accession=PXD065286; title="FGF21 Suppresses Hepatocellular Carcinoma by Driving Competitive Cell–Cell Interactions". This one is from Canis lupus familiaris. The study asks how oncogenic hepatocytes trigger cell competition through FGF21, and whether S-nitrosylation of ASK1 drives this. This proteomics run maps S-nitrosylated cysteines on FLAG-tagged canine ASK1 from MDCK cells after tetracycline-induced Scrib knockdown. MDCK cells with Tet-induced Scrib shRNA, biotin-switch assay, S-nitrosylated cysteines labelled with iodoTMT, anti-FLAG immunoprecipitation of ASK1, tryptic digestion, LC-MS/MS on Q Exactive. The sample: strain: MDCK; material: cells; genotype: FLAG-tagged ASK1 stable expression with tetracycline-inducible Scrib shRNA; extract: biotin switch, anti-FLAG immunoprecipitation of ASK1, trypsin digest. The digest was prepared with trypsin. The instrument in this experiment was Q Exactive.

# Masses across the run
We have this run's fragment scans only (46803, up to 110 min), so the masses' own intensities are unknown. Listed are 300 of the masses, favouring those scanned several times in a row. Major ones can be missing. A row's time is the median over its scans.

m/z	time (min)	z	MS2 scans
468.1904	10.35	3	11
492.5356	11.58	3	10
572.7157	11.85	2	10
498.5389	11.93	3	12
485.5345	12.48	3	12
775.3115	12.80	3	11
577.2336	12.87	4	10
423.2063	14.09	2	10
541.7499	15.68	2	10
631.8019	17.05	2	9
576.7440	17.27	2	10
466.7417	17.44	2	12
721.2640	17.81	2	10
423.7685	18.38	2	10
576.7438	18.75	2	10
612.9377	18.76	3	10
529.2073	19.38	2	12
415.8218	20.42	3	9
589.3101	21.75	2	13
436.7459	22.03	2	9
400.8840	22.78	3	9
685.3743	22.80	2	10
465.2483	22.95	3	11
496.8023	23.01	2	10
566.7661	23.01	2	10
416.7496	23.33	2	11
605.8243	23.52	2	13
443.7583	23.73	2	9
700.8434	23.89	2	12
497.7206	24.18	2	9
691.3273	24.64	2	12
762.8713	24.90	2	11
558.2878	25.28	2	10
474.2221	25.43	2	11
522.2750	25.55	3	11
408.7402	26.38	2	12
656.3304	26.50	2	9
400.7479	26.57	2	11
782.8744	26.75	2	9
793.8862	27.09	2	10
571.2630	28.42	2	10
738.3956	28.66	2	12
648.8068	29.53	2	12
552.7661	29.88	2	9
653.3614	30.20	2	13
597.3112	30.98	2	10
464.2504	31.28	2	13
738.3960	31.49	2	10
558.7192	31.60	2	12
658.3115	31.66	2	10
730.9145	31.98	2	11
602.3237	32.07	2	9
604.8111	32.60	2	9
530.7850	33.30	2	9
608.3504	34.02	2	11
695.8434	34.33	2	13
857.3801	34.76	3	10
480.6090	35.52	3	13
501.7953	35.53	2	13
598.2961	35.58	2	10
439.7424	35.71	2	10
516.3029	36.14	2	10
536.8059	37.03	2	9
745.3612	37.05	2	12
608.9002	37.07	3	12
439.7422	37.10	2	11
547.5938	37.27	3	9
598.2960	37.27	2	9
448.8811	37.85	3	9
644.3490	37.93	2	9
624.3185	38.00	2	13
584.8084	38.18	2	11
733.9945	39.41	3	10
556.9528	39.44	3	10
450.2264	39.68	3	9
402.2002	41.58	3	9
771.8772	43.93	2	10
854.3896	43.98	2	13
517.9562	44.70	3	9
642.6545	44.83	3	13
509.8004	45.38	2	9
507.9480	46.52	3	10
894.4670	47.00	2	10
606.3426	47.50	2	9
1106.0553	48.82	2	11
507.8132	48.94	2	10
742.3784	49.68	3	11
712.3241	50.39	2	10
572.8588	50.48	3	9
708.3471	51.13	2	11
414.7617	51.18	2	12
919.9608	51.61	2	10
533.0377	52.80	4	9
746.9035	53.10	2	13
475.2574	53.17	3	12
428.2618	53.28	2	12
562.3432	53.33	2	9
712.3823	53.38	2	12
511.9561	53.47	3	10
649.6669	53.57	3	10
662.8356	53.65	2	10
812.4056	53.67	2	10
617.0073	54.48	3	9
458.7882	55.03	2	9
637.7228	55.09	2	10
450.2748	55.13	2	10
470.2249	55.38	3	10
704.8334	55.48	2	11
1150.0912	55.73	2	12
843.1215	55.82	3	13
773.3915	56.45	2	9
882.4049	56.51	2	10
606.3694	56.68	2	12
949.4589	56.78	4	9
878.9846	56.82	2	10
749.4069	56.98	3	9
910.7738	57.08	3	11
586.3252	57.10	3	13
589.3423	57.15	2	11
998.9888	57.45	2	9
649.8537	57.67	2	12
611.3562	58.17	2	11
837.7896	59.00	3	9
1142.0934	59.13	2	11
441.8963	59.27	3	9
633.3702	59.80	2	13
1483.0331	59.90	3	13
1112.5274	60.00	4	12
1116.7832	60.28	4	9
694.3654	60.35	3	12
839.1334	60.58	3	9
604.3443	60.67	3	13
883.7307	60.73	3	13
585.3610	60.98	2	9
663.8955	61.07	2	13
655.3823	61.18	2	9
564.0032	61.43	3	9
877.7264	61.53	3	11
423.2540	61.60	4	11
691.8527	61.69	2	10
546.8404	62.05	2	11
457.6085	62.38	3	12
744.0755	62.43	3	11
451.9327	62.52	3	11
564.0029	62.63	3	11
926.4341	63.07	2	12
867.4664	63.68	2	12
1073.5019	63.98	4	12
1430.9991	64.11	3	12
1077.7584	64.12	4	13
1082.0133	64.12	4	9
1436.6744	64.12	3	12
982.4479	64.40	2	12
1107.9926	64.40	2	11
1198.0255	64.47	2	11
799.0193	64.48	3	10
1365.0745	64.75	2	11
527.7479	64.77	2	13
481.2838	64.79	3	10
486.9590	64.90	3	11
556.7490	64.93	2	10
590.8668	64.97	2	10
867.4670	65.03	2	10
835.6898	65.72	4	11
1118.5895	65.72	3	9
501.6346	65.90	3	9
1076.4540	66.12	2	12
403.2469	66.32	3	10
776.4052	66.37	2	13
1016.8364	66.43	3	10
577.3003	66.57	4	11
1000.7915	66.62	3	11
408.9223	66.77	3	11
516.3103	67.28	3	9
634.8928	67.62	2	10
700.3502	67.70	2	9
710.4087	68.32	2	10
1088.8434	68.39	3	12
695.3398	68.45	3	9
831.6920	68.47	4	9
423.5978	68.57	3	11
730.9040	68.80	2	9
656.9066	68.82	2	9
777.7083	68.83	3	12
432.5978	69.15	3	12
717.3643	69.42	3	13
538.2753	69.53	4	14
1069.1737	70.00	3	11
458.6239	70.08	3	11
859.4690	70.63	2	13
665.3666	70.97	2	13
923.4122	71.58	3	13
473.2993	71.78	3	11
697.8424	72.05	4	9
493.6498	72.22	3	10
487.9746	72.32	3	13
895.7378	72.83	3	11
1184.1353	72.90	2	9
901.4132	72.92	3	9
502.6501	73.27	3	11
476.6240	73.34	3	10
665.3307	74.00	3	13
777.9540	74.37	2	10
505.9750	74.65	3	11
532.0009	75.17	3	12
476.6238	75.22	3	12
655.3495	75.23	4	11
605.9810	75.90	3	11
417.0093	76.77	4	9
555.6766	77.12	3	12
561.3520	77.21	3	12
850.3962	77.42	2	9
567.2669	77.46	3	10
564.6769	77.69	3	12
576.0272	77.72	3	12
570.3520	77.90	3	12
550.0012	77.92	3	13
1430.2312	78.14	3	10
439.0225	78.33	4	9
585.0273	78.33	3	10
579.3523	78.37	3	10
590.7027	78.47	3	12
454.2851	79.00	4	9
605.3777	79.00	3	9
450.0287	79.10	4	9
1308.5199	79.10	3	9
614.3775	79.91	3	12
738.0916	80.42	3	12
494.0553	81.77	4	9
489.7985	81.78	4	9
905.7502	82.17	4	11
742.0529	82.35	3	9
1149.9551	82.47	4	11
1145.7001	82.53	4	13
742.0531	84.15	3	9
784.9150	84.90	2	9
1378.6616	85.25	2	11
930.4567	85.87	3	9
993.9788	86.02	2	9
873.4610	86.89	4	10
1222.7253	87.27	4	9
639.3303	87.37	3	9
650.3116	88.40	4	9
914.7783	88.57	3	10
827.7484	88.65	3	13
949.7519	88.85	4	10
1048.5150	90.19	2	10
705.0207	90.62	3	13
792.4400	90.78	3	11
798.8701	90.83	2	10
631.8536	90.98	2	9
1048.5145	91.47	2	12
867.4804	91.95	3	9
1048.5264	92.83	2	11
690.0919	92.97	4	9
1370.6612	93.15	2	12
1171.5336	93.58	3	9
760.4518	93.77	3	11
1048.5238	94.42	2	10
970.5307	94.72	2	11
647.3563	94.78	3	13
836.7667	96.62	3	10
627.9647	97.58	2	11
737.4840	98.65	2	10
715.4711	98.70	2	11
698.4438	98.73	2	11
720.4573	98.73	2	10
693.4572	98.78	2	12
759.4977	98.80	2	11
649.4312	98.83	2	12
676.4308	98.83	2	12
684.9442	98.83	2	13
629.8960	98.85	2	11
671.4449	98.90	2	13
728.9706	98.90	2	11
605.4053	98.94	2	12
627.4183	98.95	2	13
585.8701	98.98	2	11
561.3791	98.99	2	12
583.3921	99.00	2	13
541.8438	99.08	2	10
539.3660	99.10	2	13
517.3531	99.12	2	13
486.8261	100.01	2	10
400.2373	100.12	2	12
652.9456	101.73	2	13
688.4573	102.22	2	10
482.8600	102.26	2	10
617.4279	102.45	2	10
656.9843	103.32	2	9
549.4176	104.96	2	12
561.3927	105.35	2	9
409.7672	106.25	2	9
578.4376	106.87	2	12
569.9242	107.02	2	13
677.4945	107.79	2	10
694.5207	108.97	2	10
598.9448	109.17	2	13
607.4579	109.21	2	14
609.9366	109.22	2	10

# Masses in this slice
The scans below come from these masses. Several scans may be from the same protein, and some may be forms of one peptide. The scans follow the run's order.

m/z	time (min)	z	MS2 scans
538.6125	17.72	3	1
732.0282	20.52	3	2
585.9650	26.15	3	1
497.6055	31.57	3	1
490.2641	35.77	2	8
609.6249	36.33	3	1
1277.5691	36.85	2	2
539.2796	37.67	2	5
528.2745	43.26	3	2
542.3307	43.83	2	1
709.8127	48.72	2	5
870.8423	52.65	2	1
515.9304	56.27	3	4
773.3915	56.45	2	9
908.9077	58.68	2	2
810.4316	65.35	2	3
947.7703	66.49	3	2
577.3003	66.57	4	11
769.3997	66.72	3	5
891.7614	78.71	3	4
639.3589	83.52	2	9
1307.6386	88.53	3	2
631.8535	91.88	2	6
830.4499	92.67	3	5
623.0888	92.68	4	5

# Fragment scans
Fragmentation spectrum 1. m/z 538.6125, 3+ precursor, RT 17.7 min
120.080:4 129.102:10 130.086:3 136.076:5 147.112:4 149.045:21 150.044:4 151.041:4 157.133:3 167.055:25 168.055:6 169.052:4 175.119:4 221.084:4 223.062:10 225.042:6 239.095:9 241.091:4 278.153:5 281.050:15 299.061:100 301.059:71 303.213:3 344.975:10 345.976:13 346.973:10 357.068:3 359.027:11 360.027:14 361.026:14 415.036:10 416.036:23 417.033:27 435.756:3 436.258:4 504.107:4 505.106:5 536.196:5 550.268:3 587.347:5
Candidate peptides:
1. QNASSSTTHLAQQLK (0.60)
Source protein: Anillin (ANLN, A0A8C0MBQ2), if the peptide is right
Labelled peaks: y1 = 147.112 | y5 = 587.347 | y1-H2O = 129.102 | y1-NH3 = 130.086

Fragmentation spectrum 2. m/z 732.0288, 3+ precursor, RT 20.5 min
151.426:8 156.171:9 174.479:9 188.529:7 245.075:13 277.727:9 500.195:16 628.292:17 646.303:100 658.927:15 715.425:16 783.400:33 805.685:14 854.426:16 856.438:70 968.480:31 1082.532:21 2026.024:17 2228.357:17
Candidate peptides:
1. AREPLSEANNQQPLPGSEEK (0.90)
Source protein: Anillin (ANLN, A0A8C0MBQ2)
Labelled peaks: y6 = 646.303 | y8 = 856.438 | b7 = 783.400 | b8 = 854.426 | b9 = 968.480 | b10 = 1082.532 | y6-H2O = 628.292 | PGSEE internal = 500.195

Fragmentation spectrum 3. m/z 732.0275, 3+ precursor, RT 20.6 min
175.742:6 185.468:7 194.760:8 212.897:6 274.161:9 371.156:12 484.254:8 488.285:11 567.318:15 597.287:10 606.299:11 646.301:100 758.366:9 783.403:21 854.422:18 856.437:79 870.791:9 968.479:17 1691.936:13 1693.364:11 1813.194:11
Same precursor as scan 2 and at about the same time. Shared peaks include that scan's b7, b8, b9, y6 and y8.
Candidate peptides:
1. AREPLSEANNQQPLPGSEEK (0.90)
Source protein: Anillin (ANLN, A0A8C0MBQ2)
Labelled peaks: y6 = 646.301 | y8 = 856.437 | b5 = 567.318 | b7 = 783.403 | b8 = 854.422 | b9 = 968.479 | b11-NH3^2+ = 597.287 | PGSE internal = 371.156

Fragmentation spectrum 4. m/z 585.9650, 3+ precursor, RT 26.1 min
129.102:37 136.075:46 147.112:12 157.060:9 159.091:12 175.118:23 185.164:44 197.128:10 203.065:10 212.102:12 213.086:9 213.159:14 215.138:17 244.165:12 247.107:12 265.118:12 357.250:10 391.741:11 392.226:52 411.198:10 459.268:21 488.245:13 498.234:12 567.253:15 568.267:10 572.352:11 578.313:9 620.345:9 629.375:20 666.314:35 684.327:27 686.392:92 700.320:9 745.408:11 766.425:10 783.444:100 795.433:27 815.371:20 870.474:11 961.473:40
Candidate peptides:
1. SSVHSSVMASPGGLNAVR (0.99)
Source protein: Anillin (ANLN, A0A8C0MBQ2)
Labelled peaks: y1 = 175.118 | y4 = 459.268 | y5 = 572.352 | y6 = 629.375 | y7 = 686.392 | y8 = 783.444 | y8^2+ = 392.226 | y9 = 870.474 | b4 = 411.198 | b5 = 498.234 | b7 = 684.327 | b8 = 815.371 | y8-NH3 = 766.425 | b2-H2O = 157.060 | b6-H2O = 567.253 | b7-H2O = 666.314 | PGG internal = 212.102

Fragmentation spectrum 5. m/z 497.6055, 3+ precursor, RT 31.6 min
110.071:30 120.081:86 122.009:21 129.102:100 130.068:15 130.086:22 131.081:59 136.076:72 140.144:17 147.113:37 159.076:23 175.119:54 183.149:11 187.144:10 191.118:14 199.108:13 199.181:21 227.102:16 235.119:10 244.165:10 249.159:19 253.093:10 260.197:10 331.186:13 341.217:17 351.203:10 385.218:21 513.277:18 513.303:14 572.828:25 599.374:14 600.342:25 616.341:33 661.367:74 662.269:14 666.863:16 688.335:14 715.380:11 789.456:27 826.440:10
Candidate peptides:
1. SATSGGAGIKPFLER (0.90)
Source protein: Anillin (ANLN, A0A8C0MBQ2)
Labelled peaks: y1 = 175.119 | y5 = 661.367 | y5^2+ = 331.186 | y6 = 789.456 | y11^2+ = 572.828 | y12^2+ = 616.341 | y13^2+ = 666.863 | b2 = 159.076 | a2 = 131.081 | imm(F) = 120.081

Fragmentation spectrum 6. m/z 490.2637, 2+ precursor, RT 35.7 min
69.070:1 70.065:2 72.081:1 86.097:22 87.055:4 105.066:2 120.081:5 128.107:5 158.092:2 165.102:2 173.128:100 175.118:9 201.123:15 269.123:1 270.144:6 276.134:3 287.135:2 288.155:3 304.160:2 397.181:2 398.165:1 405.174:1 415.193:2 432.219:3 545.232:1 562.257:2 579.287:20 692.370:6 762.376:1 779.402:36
Candidate peptides:
1. SISIFQER (0.99)
Source protein: Glyceraldehyde-3-phosphate dehydrogenase (GAPDH, Q28259)
Labelled peaks: y1 = 175.118 | y2 = 304.160 | y3 = 432.219 | y4 = 579.287 | y5 = 692.370 | y6 = 779.402 | b2 = 201.123 | b3 = 288.155 | y1-NH3 = 158.092 | y2-NH3 = 287.135 | y3-NH3 = 415.193 | y4-NH3 = 562.257 | y6-NH3 = 762.376 | b3-H2O = 270.144 | a2 = 173.128 | FQ internal = 276.134 | FQE internal = 405.174 | imm(L/I) = 86.097 | imm(F) = 120.081

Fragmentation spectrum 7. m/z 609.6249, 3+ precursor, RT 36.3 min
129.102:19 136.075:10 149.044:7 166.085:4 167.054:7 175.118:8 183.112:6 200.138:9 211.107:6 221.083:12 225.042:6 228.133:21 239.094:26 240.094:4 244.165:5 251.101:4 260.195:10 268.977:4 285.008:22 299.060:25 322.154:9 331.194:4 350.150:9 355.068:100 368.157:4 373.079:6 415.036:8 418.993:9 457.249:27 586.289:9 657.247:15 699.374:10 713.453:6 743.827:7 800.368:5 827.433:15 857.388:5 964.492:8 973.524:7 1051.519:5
Candidate peptides:
1. INLANC[+45.9877]TSHQIEPANR (0.90)
Source protein: Anillin (ANLN, A0A8C0MBQ2)
Labelled peaks: y1 = 175.118 | y4 = 457.249 | y5 = 586.289 | y6 = 699.374 | y7 = 827.433 | y8 = 964.492 | y9 = 1051.519 | y13^2+ = 743.827 | y14^2+ = 800.368 | y15^2+ = 857.388 | b2 = 228.133 | b2-NH3 = 211.107 | a2 = 200.138

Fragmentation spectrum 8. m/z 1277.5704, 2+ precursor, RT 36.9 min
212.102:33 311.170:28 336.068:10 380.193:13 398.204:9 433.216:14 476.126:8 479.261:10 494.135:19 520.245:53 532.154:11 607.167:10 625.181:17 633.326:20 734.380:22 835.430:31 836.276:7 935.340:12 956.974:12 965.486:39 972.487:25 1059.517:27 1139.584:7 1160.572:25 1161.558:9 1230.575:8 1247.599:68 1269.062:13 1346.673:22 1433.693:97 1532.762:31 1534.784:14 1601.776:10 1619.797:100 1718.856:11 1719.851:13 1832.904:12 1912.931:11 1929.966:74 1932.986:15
Candidate peptides:
1. MSGEC[+45.9877]APNVSVSVSTSHTTISGGGSR (0.90)
Source protein: Keratin, type II cytoskeletal 1 (KRT1, P04264, Homo sapiens) (or a close relative), a common contaminant
Labelled peaks: y5 = 433.216 | y6 = 520.245 | y7 = 633.326 | y8 = 734.380 | y9 = 835.430 | y10 = 972.487 | y11 = 1059.517 | y12 = 1160.572 | y13 = 1247.599 | y14 = 1346.673 | y15 = 1433.693 | y16 = 1532.762 | y17 = 1619.797 | y18 = 1718.856 | y19 = 1832.904 | y20 = 1929.966 | y20^2+ = 965.486 | b6 = 625.181 | b8 = 836.276 | b9 = 935.340 | y13-NH3 = 1230.575 | y17-H2O = 1601.776 | y20-NH3 = 1912.931 | y20-NH3^2+ = 956.974 | b6-H2O = 607.167 | prec-NH3^2+ = 1269.062 | PN internal = 212.102 | PNV internal = 311.170 | GEC[+45.9877] internal = 336.068 | PNVS internal = 398.204 | y18 13C = 1719.851

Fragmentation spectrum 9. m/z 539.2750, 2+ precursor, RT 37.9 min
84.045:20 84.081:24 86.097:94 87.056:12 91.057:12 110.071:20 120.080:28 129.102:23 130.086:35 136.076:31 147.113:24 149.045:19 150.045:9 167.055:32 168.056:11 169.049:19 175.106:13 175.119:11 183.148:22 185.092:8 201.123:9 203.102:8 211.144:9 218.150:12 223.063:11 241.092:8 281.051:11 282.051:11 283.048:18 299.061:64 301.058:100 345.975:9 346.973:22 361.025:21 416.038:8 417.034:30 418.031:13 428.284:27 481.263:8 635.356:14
Candidate peptides:
1. TTNC[+45.9877]LAPLAK (0.70)
Source protein: Glyceraldehyde-3-phosphate dehydrogenase (GAPDH, Q28259), if the peptide is right
Labelled peaks: y1 = 147.113 | y2 = 218.150 | y4 = 428.284 | b2 = 203.102 | y1-H2O = 129.102 | y1-NH3 = 130.086 | y2-NH3 = 201.123 | b2-H2O = 185.092 | a2 = 175.106 | imm(K-NH3) = 84.081 | imm(L/I) = 86.097 | imm(N) = 87.056

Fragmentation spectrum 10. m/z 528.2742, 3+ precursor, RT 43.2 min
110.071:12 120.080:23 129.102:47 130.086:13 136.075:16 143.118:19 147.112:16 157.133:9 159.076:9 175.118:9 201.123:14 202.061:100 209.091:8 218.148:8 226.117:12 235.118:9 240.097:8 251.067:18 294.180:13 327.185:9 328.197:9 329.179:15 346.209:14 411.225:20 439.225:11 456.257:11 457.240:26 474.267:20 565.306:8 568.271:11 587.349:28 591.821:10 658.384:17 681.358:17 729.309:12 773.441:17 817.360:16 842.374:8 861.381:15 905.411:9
Candidate peptides: no reliable match

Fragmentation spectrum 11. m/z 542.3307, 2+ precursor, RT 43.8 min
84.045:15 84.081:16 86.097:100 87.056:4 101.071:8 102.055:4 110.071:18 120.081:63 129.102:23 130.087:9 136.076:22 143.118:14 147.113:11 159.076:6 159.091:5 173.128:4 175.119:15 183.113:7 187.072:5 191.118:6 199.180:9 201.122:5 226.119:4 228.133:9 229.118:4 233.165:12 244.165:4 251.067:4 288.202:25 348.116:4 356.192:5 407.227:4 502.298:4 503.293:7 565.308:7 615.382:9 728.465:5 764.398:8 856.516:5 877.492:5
Candidate peptides:
1. LNQILVDIR (0.99)
Source protein: Anillin (ANLN, A0A8C0MBQ2)
Labelled peaks: y1 = 175.119 | y2 = 288.202 | y4 = 502.298 | y5 = 615.382 | y6 = 728.465 | y7 = 856.516 | b2 = 228.133 | b3 = 356.192 | imm(Q-NH3) = 84.045 | imm(L/I) = 86.097 | imm(N) = 87.056 | imm(Q) = 101.071

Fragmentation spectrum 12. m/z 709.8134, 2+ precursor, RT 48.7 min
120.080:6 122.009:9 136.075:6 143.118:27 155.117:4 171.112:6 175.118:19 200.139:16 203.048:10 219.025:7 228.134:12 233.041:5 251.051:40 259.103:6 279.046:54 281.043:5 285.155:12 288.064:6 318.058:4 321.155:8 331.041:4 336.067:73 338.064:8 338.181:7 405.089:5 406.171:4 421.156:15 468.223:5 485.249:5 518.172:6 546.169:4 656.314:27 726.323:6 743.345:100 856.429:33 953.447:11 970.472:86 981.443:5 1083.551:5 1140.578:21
Candidate peptides:
1. C[+45.9877]EGINISGNFYR (0.90)
Source protein: Large ribosomal subunit protein uL13 (RPL13A, Q9XSU0)
Labelled peaks: y1 = 175.118 | y2 = 338.181 | y3 = 485.249 | y5 = 656.314 | y6 = 743.345 | y7 = 856.429 | y8 = 970.472 | y9 = 1083.551 | y10 = 1140.578 | b2 = 279.046 | b3 = 336.067 | y2-NH3 = 321.155 | y3-NH3 = 468.223 | y6-NH3 = 726.323 | y8-NH3 = 953.447 | b3-H2O = 318.058 | b5-NH3 = 546.169 | a1 = 122.009 | a2 = 251.051 | GI-CO internal = 143.118 | GI internal = 171.112 | IN-CO internal = 200.139 | IN internal = 228.134 | SGN internal = 259.103 | GIN internal = 285.155 | SGNF internal = 406.171 | imm(F) = 120.080 | imm(Y) = 136.075

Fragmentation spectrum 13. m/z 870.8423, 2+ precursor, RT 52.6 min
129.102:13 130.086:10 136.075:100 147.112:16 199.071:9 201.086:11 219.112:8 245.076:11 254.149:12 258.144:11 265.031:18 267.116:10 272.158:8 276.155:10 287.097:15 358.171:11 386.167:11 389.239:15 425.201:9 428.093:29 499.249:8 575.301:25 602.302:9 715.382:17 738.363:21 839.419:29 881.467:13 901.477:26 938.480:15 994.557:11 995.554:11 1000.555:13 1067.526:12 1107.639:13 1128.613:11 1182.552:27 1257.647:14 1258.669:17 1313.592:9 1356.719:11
Candidate peptides:
1. C[+45.9877]DYMDEVTYGELEK (0.90)
Source protein: Heterogeneous nuclear ribonucleoprotein U-like protein 2 (HNRNPUL2, A0A8C0T321)
Labelled peaks: y1 = 147.112 | y2 = 276.155 | y3 = 389.239 | y5 = 575.301 | y6 = 738.363 | y7 = 839.419 | y8 = 938.480 | y9 = 1067.526 | y10 = 1182.552 | y11 = 1313.592 | b2 = 265.031 | b3 = 428.093 | y1-H2O = 129.102 | y1-NH3 = 130.086 | y2-H2O = 258.144 | DE internal = 245.076 | imm(Y) = 136.075

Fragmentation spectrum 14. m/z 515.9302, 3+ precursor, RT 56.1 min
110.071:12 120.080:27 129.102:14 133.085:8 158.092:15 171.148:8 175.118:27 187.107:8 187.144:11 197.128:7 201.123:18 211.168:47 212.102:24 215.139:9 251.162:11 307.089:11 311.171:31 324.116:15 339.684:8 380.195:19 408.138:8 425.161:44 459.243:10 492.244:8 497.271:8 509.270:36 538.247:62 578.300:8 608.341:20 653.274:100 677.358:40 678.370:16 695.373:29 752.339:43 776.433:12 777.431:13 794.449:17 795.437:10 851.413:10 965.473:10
Candidate peptides:
1. VPTPNVSVVDLTC[+45.9877]R (0.90)
Source protein: Glyceraldehyde-3-phosphate dehydrogenase (GAPDH, Q28259)
Labelled peaks: y1 = 175.118 | y2 = 324.116 | y3 = 425.161 | y4 = 538.247 | y5 = 653.274 | y6 = 752.339 | y7 = 851.413 | b2 = 197.128 | b5 = 509.270 | b6 = 608.341 | b7 = 695.373 | b8 = 794.449 | y1-NH3 = 158.092 | y2-NH3 = 307.089 | y3-NH3 = 408.138 | b5-NH3 = 492.244 | b7-H2O = 677.358 | b8-H2O = 776.433 | VS internal = 187.107 | LT-CO internal = 187.144 | PN internal = 212.102 | LT internal = 215.139 | PNV internal = 311.171 | PNVSV internal = 497.271

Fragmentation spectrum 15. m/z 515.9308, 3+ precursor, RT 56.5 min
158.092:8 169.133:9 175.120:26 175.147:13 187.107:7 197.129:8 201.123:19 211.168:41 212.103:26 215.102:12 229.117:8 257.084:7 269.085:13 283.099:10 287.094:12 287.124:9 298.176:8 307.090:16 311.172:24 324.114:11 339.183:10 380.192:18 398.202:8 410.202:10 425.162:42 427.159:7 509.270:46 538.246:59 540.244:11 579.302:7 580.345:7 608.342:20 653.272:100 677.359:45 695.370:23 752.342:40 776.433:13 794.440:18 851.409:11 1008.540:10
Same precursor as scan 14 and at about the same time. The peaks in common include scan 14's b8, y1, y2, y3, y4, y5, y6 and y7.
Candidate peptides:
1. VPTPNVSVVDLTC[+45.9877]R (0.90)
Source protein: Glyceraldehyde-3-phosphate dehydrogenase (GAPDH, Q28259)
Labelled peaks: y1 = 175.120 | y2 = 324.114 | y3 = 425.162 | y4 = 538.246 | y5 = 653.272 | y6 = 752.342 | y7 = 851.409 | b2 = 197.129 | b3 = 298.176 | b5 = 509.270 | b6 = 608.342 | b7 = 695.370 | b8 = 794.440 | b10 = 1008.540 | y1-NH3 = 158.092 | y2-NH3 = 307.090 | b7-H2O = 677.359 | b8-H2O = 776.433 | a2 = 169.133 | a6 = 580.345 | VS internal = 187.107 | DL-CO internal = 201.123 | PN internal = 212.103 | VD internal = 215.102 | DL internal = 229.117 | PNV internal = 311.172 | PNVS internal = 398.202 | PTPN internal = 410.202

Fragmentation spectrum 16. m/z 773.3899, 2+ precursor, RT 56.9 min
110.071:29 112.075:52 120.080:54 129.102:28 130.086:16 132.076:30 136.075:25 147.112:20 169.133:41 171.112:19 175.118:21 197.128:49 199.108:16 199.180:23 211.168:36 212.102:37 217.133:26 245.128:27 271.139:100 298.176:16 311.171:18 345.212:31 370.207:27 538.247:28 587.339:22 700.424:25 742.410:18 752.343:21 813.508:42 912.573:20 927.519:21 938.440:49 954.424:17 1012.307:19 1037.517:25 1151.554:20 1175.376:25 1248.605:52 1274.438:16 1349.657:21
The same neutral mass as scan 14, in a different charge state. The peaks in common include scan 14's b2, y1, y4 and y6.
Candidate peptides:
1. VPTPNVSVVDLTC[+45.9877]R (0.90)
Source protein: Glyceraldehyde-3-phosphate dehydrogenase (GAPDH, Q28259)
Labelled peaks: y1 = 175.118 | y4 = 538.247 | y6 = 752.343 | y8 = 938.440 | y9 = 1037.517 | y10 = 1151.554 | y11 = 1248.605 | y12 = 1349.657 | b2 = 197.128 | b3 = 298.176 | a2 = 169.133 | PNV internal = 311.171

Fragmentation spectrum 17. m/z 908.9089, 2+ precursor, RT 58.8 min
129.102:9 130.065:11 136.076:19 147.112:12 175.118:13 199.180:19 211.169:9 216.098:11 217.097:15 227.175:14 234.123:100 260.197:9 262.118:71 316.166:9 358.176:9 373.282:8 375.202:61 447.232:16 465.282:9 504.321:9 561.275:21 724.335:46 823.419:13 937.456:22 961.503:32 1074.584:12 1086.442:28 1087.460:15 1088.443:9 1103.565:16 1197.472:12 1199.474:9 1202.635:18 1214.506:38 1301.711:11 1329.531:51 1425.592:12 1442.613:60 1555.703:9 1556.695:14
Candidate peptides:
1. NFILDQC[+45.9877]NVYNSGQR (0.90)
Source protein: Heterogeneous nuclear ribonucleoprotein U-like protein 2 (HNRNPUL2, A0A8C0T321)
Labelled peaks: y1 = 175.118 | y4 = 447.232 | y5 = 561.275 | y6 = 724.335 | y7 = 823.419 | y8 = 937.456 | y9 = 1086.442 | y10 = 1214.506 | y11 = 1329.531 | y12 = 1442.613 | y13 = 1555.703 | b2 = 262.118 | b3 = 375.202 | y10-NH3 = 1197.472 | y12-NH3 = 1425.592 | b3-NH3 = 358.176 | a2 = 234.123 | IL-CO internal = 199.180 | IL internal = 227.175 | imm(Y) = 136.076 | y13 13C = 1556.695

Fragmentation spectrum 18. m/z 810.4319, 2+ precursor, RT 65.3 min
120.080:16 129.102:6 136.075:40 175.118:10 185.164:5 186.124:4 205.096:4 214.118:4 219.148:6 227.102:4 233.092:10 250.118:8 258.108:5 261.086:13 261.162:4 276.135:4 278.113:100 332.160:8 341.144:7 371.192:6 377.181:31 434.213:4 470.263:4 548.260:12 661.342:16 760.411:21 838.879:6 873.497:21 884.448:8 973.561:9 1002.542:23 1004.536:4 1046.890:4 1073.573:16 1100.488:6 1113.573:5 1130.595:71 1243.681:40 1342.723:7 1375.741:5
Candidate peptides:
1. YNVLGAEIVLNQMR (0.99)
Source protein: Heterogeneous nuclear ribonucleoprotein U-like protein 2 (HNRNPUL2, A0A8C0T321)
Labelled peaks: y1 = 175.118 | y3 = 434.213 | y4 = 548.260 | y5 = 661.342 | y6 = 760.411 | y7 = 873.497 | y8 = 1002.542 | y9 = 1073.573 | y10 = 1130.595 | y11 = 1243.681 | b2 = 278.113 | b3 = 377.181 | y10-NH3 = 1113.573 | b2-NH3 = 261.086 | a2 = 250.118 | NV-CO internal = 186.124 | NV internal = 214.118 | GAE internal = 258.108 | LGAE internal = 371.192 | imm(Y) = 136.075

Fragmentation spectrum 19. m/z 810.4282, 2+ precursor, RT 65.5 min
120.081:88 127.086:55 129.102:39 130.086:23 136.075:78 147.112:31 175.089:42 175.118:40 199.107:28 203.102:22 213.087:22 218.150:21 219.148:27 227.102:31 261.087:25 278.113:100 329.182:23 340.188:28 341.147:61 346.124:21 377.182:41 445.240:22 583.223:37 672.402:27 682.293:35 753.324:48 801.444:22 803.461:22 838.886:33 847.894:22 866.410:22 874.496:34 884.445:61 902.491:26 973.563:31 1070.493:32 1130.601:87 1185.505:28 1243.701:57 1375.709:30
Same precursor as scan 18 and at about the same time. Shared peaks include that scan's b2, b3, y1, y10 and y11.
Candidate peptides:
1. YNVLGAEIVLNQMR (0.90)
Source protein: Heterogeneous nuclear ribonucleoprotein U-like protein 2 (HNRNPUL2, A0A8C0T321)
Labelled peaks: y1 = 175.118 | y10 = 1130.601 | y11 = 1243.701 | b2 = 278.113 | b3 = 377.182 | b2-NH3 = 261.087 | imm(Y) = 136.075

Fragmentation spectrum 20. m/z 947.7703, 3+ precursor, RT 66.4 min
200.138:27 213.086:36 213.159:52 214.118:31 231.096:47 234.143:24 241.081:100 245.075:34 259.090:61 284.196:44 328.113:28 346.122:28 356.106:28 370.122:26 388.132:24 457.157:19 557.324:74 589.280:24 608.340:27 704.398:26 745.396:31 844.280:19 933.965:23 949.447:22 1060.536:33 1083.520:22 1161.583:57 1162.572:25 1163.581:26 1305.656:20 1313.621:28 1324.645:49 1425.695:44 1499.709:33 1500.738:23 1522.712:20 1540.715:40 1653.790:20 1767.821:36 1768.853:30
Candidate peptides:
1. EEEEDETLVNLDTYTSDLHFQVSK (0.99)
Source protein: Heterogeneous nuclear ribonucleoprotein U-like protein 2 (HNRNPUL2, A0A8C0T321)
Labelled peaks: y2 = 234.143 | y5 = 608.340 | y6 = 745.396 | y9 = 1060.536 | y10 = 1161.583 | y11 = 1324.645 | y12 = 1425.695 | y13 = 1540.715 | y14 = 1653.790 | y16^2+ = 933.965 | b2 = 259.090 | b3 = 388.132 | y13-H2O = 1522.712 | b2-H2O = 241.081 | b3-H2O = 370.122 | b7-H2O = 844.280 | a2 = 231.096 | LV internal = 213.159 | VN internal = 214.118 | ED internal = 245.075 | DET-H2O internal = 328.113 | DET internal = 346.122

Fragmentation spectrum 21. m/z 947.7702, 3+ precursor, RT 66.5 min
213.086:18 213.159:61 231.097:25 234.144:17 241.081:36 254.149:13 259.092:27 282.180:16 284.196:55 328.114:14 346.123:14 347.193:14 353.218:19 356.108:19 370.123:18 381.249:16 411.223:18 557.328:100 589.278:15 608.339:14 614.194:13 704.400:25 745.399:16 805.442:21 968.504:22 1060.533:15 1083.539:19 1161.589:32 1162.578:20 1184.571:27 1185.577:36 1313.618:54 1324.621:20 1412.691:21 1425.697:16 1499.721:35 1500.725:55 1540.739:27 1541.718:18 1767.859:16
The same precursor as scan 20 and at about the same time. Recurring here: scan 20's b2, y2, y5, y6, y9, y10, y12 and y13.
Candidate peptides:
1. EEEEDETLVNLDTYTSDLHFQVSK (0.90)
Source protein: Heterogeneous nuclear ribonucleoprotein U-like protein 2 (HNRNPUL2, A0A8C0T321)
Labelled peaks: y2 = 234.144 | y5 = 608.339 | y6 = 745.399 | y9 = 1060.533 | y10 = 1161.589 | y12 = 1425.697 | y13 = 1540.739 | y15 = 1767.859 | b2 = 259.092 | b2-H2O = 241.081 | b3-H2O = 370.123 | b5-H2O = 614.194 | a2 = 231.097 | DET-H2O internal = 328.114 | DET internal = 346.123

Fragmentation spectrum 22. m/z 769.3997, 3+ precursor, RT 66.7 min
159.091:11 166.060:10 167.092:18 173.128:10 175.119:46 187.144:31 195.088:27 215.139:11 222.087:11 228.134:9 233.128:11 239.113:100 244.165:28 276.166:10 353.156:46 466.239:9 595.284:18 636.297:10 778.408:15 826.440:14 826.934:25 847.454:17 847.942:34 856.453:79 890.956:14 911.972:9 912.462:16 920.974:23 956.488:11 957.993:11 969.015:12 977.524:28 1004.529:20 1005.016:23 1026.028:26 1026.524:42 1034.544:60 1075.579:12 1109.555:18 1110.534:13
Candidate peptides:
1. THNLEPYFESFINNLRRR (0.90)
Source protein: Keratin, type II cytoskeletal 1 (KRT1, P04264, Homo sapiens) (or a close relative), a common contaminant
Labelled peaks: y1 = 175.119 | y3^2+ = 244.165 | y13^2+ = 856.453 | y14^2+ = 920.974 | y15^2+ = 977.524 | y16^2+ = 1034.544 | b2 = 239.113 | b3 = 353.156 | b4 = 466.239 | b5 = 595.284 | y13-H2O^2+ = 847.454 | y13-NH3^2+ = 847.942 | y14-H2O^2+ = 911.972 | y14-NH3^2+ = 912.462 | y15-NH3^2+ = 969.015 | y16-NH3^2+ = 1026.028 | NL internal = 228.134 | y16-NH3^2+ 13C = 1026.524

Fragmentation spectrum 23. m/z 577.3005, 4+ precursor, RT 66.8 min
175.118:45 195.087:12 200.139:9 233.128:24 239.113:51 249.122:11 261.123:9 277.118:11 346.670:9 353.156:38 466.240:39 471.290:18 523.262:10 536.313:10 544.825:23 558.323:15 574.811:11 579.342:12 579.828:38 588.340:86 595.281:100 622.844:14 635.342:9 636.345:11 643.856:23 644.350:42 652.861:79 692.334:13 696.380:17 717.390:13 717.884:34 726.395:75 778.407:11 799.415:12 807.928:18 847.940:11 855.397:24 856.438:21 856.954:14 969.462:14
Same neutral mass as scan 22, in a different charge state and at about the same time. The peaks in common include that scan's b2, b3, b4, b5 and y1.
Candidate peptides:
1. THNLEPYFESFINNLRRR (0.99)
Source protein: Keratin, type II cytoskeletal 1 (KRT1, P04264, Homo sapiens) (or a close relative), a common contaminant
Labelled peaks: y1 = 175.118 | y7^2+ = 471.290 | y8^2+ = 544.825 | y9^2+ = 588.340 | y10^2+ = 652.861 | y11^2+ = 726.395 | y12^2+ = 807.928 | b2 = 239.113 | b3 = 353.156 | b4 = 466.240 | b5 = 595.281 | b6 = 692.334 | b6^2+ = 346.670 | b7 = 855.397 | y8-NH3^2+ = 536.313 | y9-NH3^2+ = 579.828 | y10-H2O^2+ = 643.856 | y10-NH3^2+ = 644.350 | y11-H2O^2+ = 717.390 | y11-NH3^2+ = 717.884 | y12-NH3^2+ = 799.415 | y13-NH3^2+ = 847.940 | PY-CO internal = 233.128 | FE-CO internal = 249.122 | PY internal = 261.123 | FE internal = 277.118

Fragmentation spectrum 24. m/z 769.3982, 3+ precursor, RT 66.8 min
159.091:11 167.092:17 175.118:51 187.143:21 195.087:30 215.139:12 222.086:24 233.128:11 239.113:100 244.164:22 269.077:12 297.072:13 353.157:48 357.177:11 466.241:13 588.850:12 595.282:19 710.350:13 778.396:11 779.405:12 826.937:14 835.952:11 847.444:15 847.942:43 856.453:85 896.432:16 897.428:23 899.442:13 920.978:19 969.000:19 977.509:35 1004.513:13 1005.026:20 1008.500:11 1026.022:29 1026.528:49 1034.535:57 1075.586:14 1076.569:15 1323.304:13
The same neutral mass as scan 23, in a different charge state and at about the same time. Shared peaks include that scan's b2, b3, b4, b5 and y1.
Candidate peptides:
1. THNLEPYFESFINNLRRR (0.90)
Source protein: Keratin, type II cytoskeletal 1 (KRT1, P04264, Homo sapiens) (or a close relative), a common contaminant
Labelled peaks: y1 = 175.118 | y3^2+ = 244.164 | y13^2+ = 856.453 | y14^2+ = 920.978 | y15^2+ = 977.509 | y16^2+ = 1034.535 | b2 = 239.113 | b3 = 353.157 | b4 = 466.241 | b5 = 595.282 | y13-H2O^2+ = 847.444 | y13-NH3^2+ = 847.942 | y15-NH3^2+ = 969.000 | y16-NH3^2+ = 1026.022 | NLE internal = 357.177 | y16-NH3^2+ 13C = 1026.528

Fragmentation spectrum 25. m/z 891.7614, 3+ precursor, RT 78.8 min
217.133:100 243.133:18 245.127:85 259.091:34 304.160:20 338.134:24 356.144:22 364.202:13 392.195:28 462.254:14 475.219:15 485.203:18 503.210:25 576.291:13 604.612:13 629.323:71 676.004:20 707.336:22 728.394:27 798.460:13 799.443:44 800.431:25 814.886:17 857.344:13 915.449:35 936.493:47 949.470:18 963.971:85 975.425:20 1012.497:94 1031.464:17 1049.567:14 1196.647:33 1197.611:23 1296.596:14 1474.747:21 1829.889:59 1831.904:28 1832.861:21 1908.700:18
Candidate peptides:
1. EEPFFPPPEEFMFIHAVPVEER (0.99)
Source protein: Heterogeneous nuclear ribonucleoprotein U-like protein 2 (HNRNPUL2, A0A8C0T321)
Labelled peaks: y2 = 304.160 | y5 = 629.323 | y6 = 728.394 | y7 = 799.443 | y8 = 936.493 | y9 = 1049.567 | y10 = 1196.647 | y12 = 1474.747 | y15 = 1829.889 | y15^2+ = 915.449 | y16^2+ = 963.971 | y17^2+ = 1012.497 | b2 = 259.091 | b3 = 356.144 | b4 = 503.210 | b3-H2O = 338.134 | b4-H2O = 485.203 | a4 = 475.219 | PF-CO internal = 217.133 | PF internal = 245.127 | PFF internal = 392.195

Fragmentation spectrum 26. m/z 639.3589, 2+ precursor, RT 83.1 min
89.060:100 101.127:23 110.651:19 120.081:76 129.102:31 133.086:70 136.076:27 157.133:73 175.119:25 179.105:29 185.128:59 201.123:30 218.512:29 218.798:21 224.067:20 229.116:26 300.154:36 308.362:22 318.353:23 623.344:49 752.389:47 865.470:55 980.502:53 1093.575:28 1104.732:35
Candidate peptides:
1. LALDLEIATYR (0.50)
2. LALDIEIATYR (0.50)
These differ only by I and L, which have the same mass.
Source protein: Keratin, type II cytoskeletal 1 (KRT1, P04264, Homo sapiens) (or a close relative), a common contaminant
Labelled peaks for the first candidate: y1 = 175.119 | y5 = 623.344 | y6 = 752.389 | y7 = 865.470 | y8 = 980.502 | y9 = 1093.575 | b2 = 185.128 | a2 = 157.133 | LD-CO internal = 201.123 | LD internal = 229.116 | ALD internal = 300.154 | imm(Y) = 136.076

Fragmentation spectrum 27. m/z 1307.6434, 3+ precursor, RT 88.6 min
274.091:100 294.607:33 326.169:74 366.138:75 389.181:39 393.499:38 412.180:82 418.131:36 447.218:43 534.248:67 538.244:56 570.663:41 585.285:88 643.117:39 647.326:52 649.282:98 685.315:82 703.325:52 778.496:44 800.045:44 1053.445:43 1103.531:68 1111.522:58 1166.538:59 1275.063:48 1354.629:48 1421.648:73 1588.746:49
Candidate peptides: no reliable match

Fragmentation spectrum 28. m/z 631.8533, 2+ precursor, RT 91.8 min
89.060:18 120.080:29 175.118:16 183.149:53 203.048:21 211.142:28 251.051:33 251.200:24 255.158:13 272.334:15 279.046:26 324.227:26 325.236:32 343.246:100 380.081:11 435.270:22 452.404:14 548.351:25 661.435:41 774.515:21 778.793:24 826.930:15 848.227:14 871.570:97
Candidate peptides:
1. EC[+45.9877]LPLIIFLR (0.90)
Source protein: RNA-binding S4 domain-containing protein (A0A8C0N3K8)
Labelled peaks: y1 = 175.118 | y3 = 435.270 | y4 = 548.351 | y5 = 661.435 | y6 = 774.515 | y7 = 871.570 | b2 = 279.046 | a2 = 251.051 | LP-CO internal = 183.149 | LP internal = 211.142 | LPL internal = 324.227 | imm(F) = 120.080

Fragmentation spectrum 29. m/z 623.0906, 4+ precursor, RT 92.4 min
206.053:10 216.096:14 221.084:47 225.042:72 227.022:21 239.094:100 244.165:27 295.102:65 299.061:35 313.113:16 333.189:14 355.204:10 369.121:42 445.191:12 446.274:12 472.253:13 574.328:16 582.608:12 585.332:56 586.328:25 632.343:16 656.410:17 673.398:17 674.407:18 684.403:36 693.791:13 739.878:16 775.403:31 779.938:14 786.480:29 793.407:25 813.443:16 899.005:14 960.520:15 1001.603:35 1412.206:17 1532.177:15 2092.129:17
Candidate peptides:
1. SRDLLVQQASQC[+45.9877]LSKLVQIASR (0.90)
Source protein: Heterogeneous nuclear ribonucleoprotein U-like protein 2 (HNRNPUL2, A0A8C0T321)
Labelled peaks: y3 = 333.189 | y4 = 446.274 | y5 = 574.328 | y6 = 673.398 | y7 = 786.480 | y9 = 1001.603 | y11^2+ = 632.343 | y14^2+ = 775.403 | b4 = 472.253 | b5 = 585.332 | b6 = 684.403 | a6 = 656.410

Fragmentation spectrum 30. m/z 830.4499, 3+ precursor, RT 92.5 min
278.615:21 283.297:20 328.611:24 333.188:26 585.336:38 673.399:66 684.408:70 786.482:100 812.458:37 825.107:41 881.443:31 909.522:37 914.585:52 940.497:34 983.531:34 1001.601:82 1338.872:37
The same neutral mass as scan 29, at another charge and at about the same time. Shared peaks include that scan's b5, b6, y3, y6, y7 and y9.
Candidate peptides:
1. SRDLLVQQASQC[+45.9877]LSKLVQIASR (0.90)
Source protein: Heterogeneous nuclear ribonucleoprotein U-like protein 2 (HNRNPUL2, A0A8C0T321)
Labelled peaks: y3 = 333.188 | y6 = 673.399 | y7 = 786.482 | y8 = 914.585 | y9 = 1001.601 | b5 = 585.336 | b6 = 684.408 | b7 = 812.458

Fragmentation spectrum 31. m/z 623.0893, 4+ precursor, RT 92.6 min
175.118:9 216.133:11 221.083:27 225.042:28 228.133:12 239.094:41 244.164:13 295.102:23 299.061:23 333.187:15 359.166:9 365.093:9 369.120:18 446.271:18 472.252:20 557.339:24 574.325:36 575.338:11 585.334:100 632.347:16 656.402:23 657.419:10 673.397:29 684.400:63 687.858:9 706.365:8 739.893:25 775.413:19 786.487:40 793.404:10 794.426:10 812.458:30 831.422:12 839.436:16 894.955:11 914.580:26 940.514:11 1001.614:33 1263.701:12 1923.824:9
Same neutral mass as scan 30, at another charge and at about the same time. Recurring here: scan 30's b5, b6, b7, y3, y6, y7, y8 and y9.
Candidate peptides:
1. SRDLLVQQASQC[+45.9877]LSKLVQIASR (0.90)
Source protein: Heterogeneous nuclear ribonucleoprotein U-like protein 2 (HNRNPUL2, A0A8C0T321)
Labelled peaks: y1 = 175.118 | y3 = 333.187 | y4 = 446.271 | y5 = 574.325 | y6 = 673.397 | y7 = 786.487 | y8 = 914.580 | y9 = 1001.614 | y11 = 1263.701 | y11^2+ = 632.347 | y13^2+ = 739.893 | y14^2+ = 775.413 | y15^2+ = 839.436 | b3 = 359.166 | b4 = 472.252 | b5 = 585.334 | b6 = 684.400 | b7 = 812.458 | b8 = 940.514 | y12-NH3^2+ = 687.858 | y16-NH3^2+ = 894.955 | a5 = 557.339 | SK internal = 216.133 | VQ internal = 228.133 | SQC[+45.9877] internal = 365.093

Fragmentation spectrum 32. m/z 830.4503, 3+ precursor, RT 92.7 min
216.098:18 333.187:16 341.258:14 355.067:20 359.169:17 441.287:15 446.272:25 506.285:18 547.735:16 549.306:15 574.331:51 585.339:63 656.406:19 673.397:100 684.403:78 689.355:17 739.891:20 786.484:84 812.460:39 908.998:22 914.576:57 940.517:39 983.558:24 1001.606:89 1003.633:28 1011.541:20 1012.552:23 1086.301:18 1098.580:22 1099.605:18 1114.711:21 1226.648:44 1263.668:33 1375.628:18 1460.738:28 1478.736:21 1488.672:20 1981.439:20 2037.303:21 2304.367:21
The same neutral mass as scan 31, in a different charge state and at about the same time. Shared peaks include scan 31's y3, y4, y5, y6, y7, y8, y9 and y13^2+.
Candidate peptides:
1. SRDLLVQQASQC[+45.9877]LSKLVQIASR (0.90)
Source protein: Heterogeneous nuclear ribonucleoprotein U-like protein 2 (HNRNPUL2, A0A8C0T321)
Labelled peaks: y3 = 333.187 | y4 = 446.272 | y5 = 574.331 | y6 = 673.397 | y7 = 786.484 | y8 = 914.576 | y9 = 1001.606 | y10 = 1114.711 | y11 = 1263.668 | y13^2+ = 739.891 | b3 = 359.169 | b5 = 585.339 | b6 = 684.403 | b7 = 812.460 | b8 = 940.517 | b9 = 1011.541 | b9^2+ = 506.285 | b10 = 1098.580 | b11 = 1226.648 | b12 = 1375.628 | a6 = 656.406 | a9 = 983.558 | SQ internal = 216.098 | b9 13C = 1012.552

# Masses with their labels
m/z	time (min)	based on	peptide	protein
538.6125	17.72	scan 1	QNASSSTTHLAQQLK (uncertain)	ANLN, if the peptide is right
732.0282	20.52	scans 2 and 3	AREPLSEANNQQPLPGSEEK	ANLN
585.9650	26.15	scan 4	SSVHSSVMASPGGLNAVR	ANLN
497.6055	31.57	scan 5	SATSGGAGIKPFLER	ANLN
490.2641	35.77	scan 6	SISIFQER	GAPDH
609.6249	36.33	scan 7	INLANC[+45.9877]TSHQIEPANR	ANLN
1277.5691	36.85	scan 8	MSGEC[+45.9877]APNVSVSVSTSHTTISGGGSR	KRT1 of Homo sapiens (or a close relative), a contaminant
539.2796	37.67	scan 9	TTNC[+45.9877]LAPLAK (uncertain)	GAPDH, if the peptide is right
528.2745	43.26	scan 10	unknown	-
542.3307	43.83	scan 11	LNQILVDIR	ANLN
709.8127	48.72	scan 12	C[+45.9877]EGINISGNFYR	RPL13A
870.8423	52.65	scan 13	C[+45.9877]DYMDEVTYGELEK	HNRNPUL2
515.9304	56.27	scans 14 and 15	VPTPNVSVVDLTC[+45.9877]R	GAPDH
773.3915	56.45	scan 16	VPTPNVSVVDLTC[+45.9877]R	GAPDH
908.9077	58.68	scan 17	NFILDQC[+45.9877]NVYNSGQR	HNRNPUL2
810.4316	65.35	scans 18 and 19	YNVLGAEIVLNQMR	HNRNPUL2
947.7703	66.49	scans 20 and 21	EEEEDETLVNLDTYTSDLHFQVSK	HNRNPUL2
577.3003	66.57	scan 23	THNLEPYFESFINNLRRR	KRT1 of Homo sapiens (or a close relative), a contaminant
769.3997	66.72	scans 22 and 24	THNLEPYFESFINNLRRR	KRT1 of Homo sapiens (or a close relative), a contaminant
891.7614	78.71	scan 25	EEPFFPPPEEFMFIHAVPVEER	HNRNPUL2
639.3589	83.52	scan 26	LALDLEIATYR (I or L uncertain)	KRT1 of Homo sapiens (or a close relative), a contaminant
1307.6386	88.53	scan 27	unknown	-
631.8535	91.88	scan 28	EC[+45.9877]LPLIIFLR	RNA-binding S4 domain-containing protein (A0A8C0N3K8)
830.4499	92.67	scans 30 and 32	SRDLLVQQASQC[+45.9877]LSKLVQIASR	HNRNPUL2
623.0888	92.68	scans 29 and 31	SRDLLVQQASQC[+45.9877]LSKLVQIASR	HNRNPUL2

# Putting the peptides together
- Scans 2, 3, 4, 5, 7 and 11: 5 peptides of Anillin (ANLN, A0A8C0MBQ2). These scans cover residues 40-59, 365-379, 915-932, 1047-1062 and 1117-1125 of its 1139 residues. Scan 1 may belong here too.
- Scans 6, 14, 15 and 16: 2 peptides of Glyceraldehyde-3-phosphate dehydrogenase (GAPDH, Q28259). These scans cover residues 71-78 and 233-246 of its 333 residues. Scan 9 may belong here too.
- Scans 8, 22, 23, 24 and 26: 3 peptides of Keratin, type II cytoskeletal 1 (KRT1, P04264, Homo sapiens), a common contaminant. These scans cover residues 224-241, 473-483 and 493-518 of its 644 residues.
- Scans 13, 17, 18, 19, 20, 21, 25, 29, 30, 31 and 32: 6 peptides of Heterogeneous nuclear ribonucleoprotein U-like protein 2 (HNRNPUL2, A0A8C0T321). These scans cover residues 239-262, 419-440, 482-495, 508-529, 533-547 and 603-616 of its 748 residues.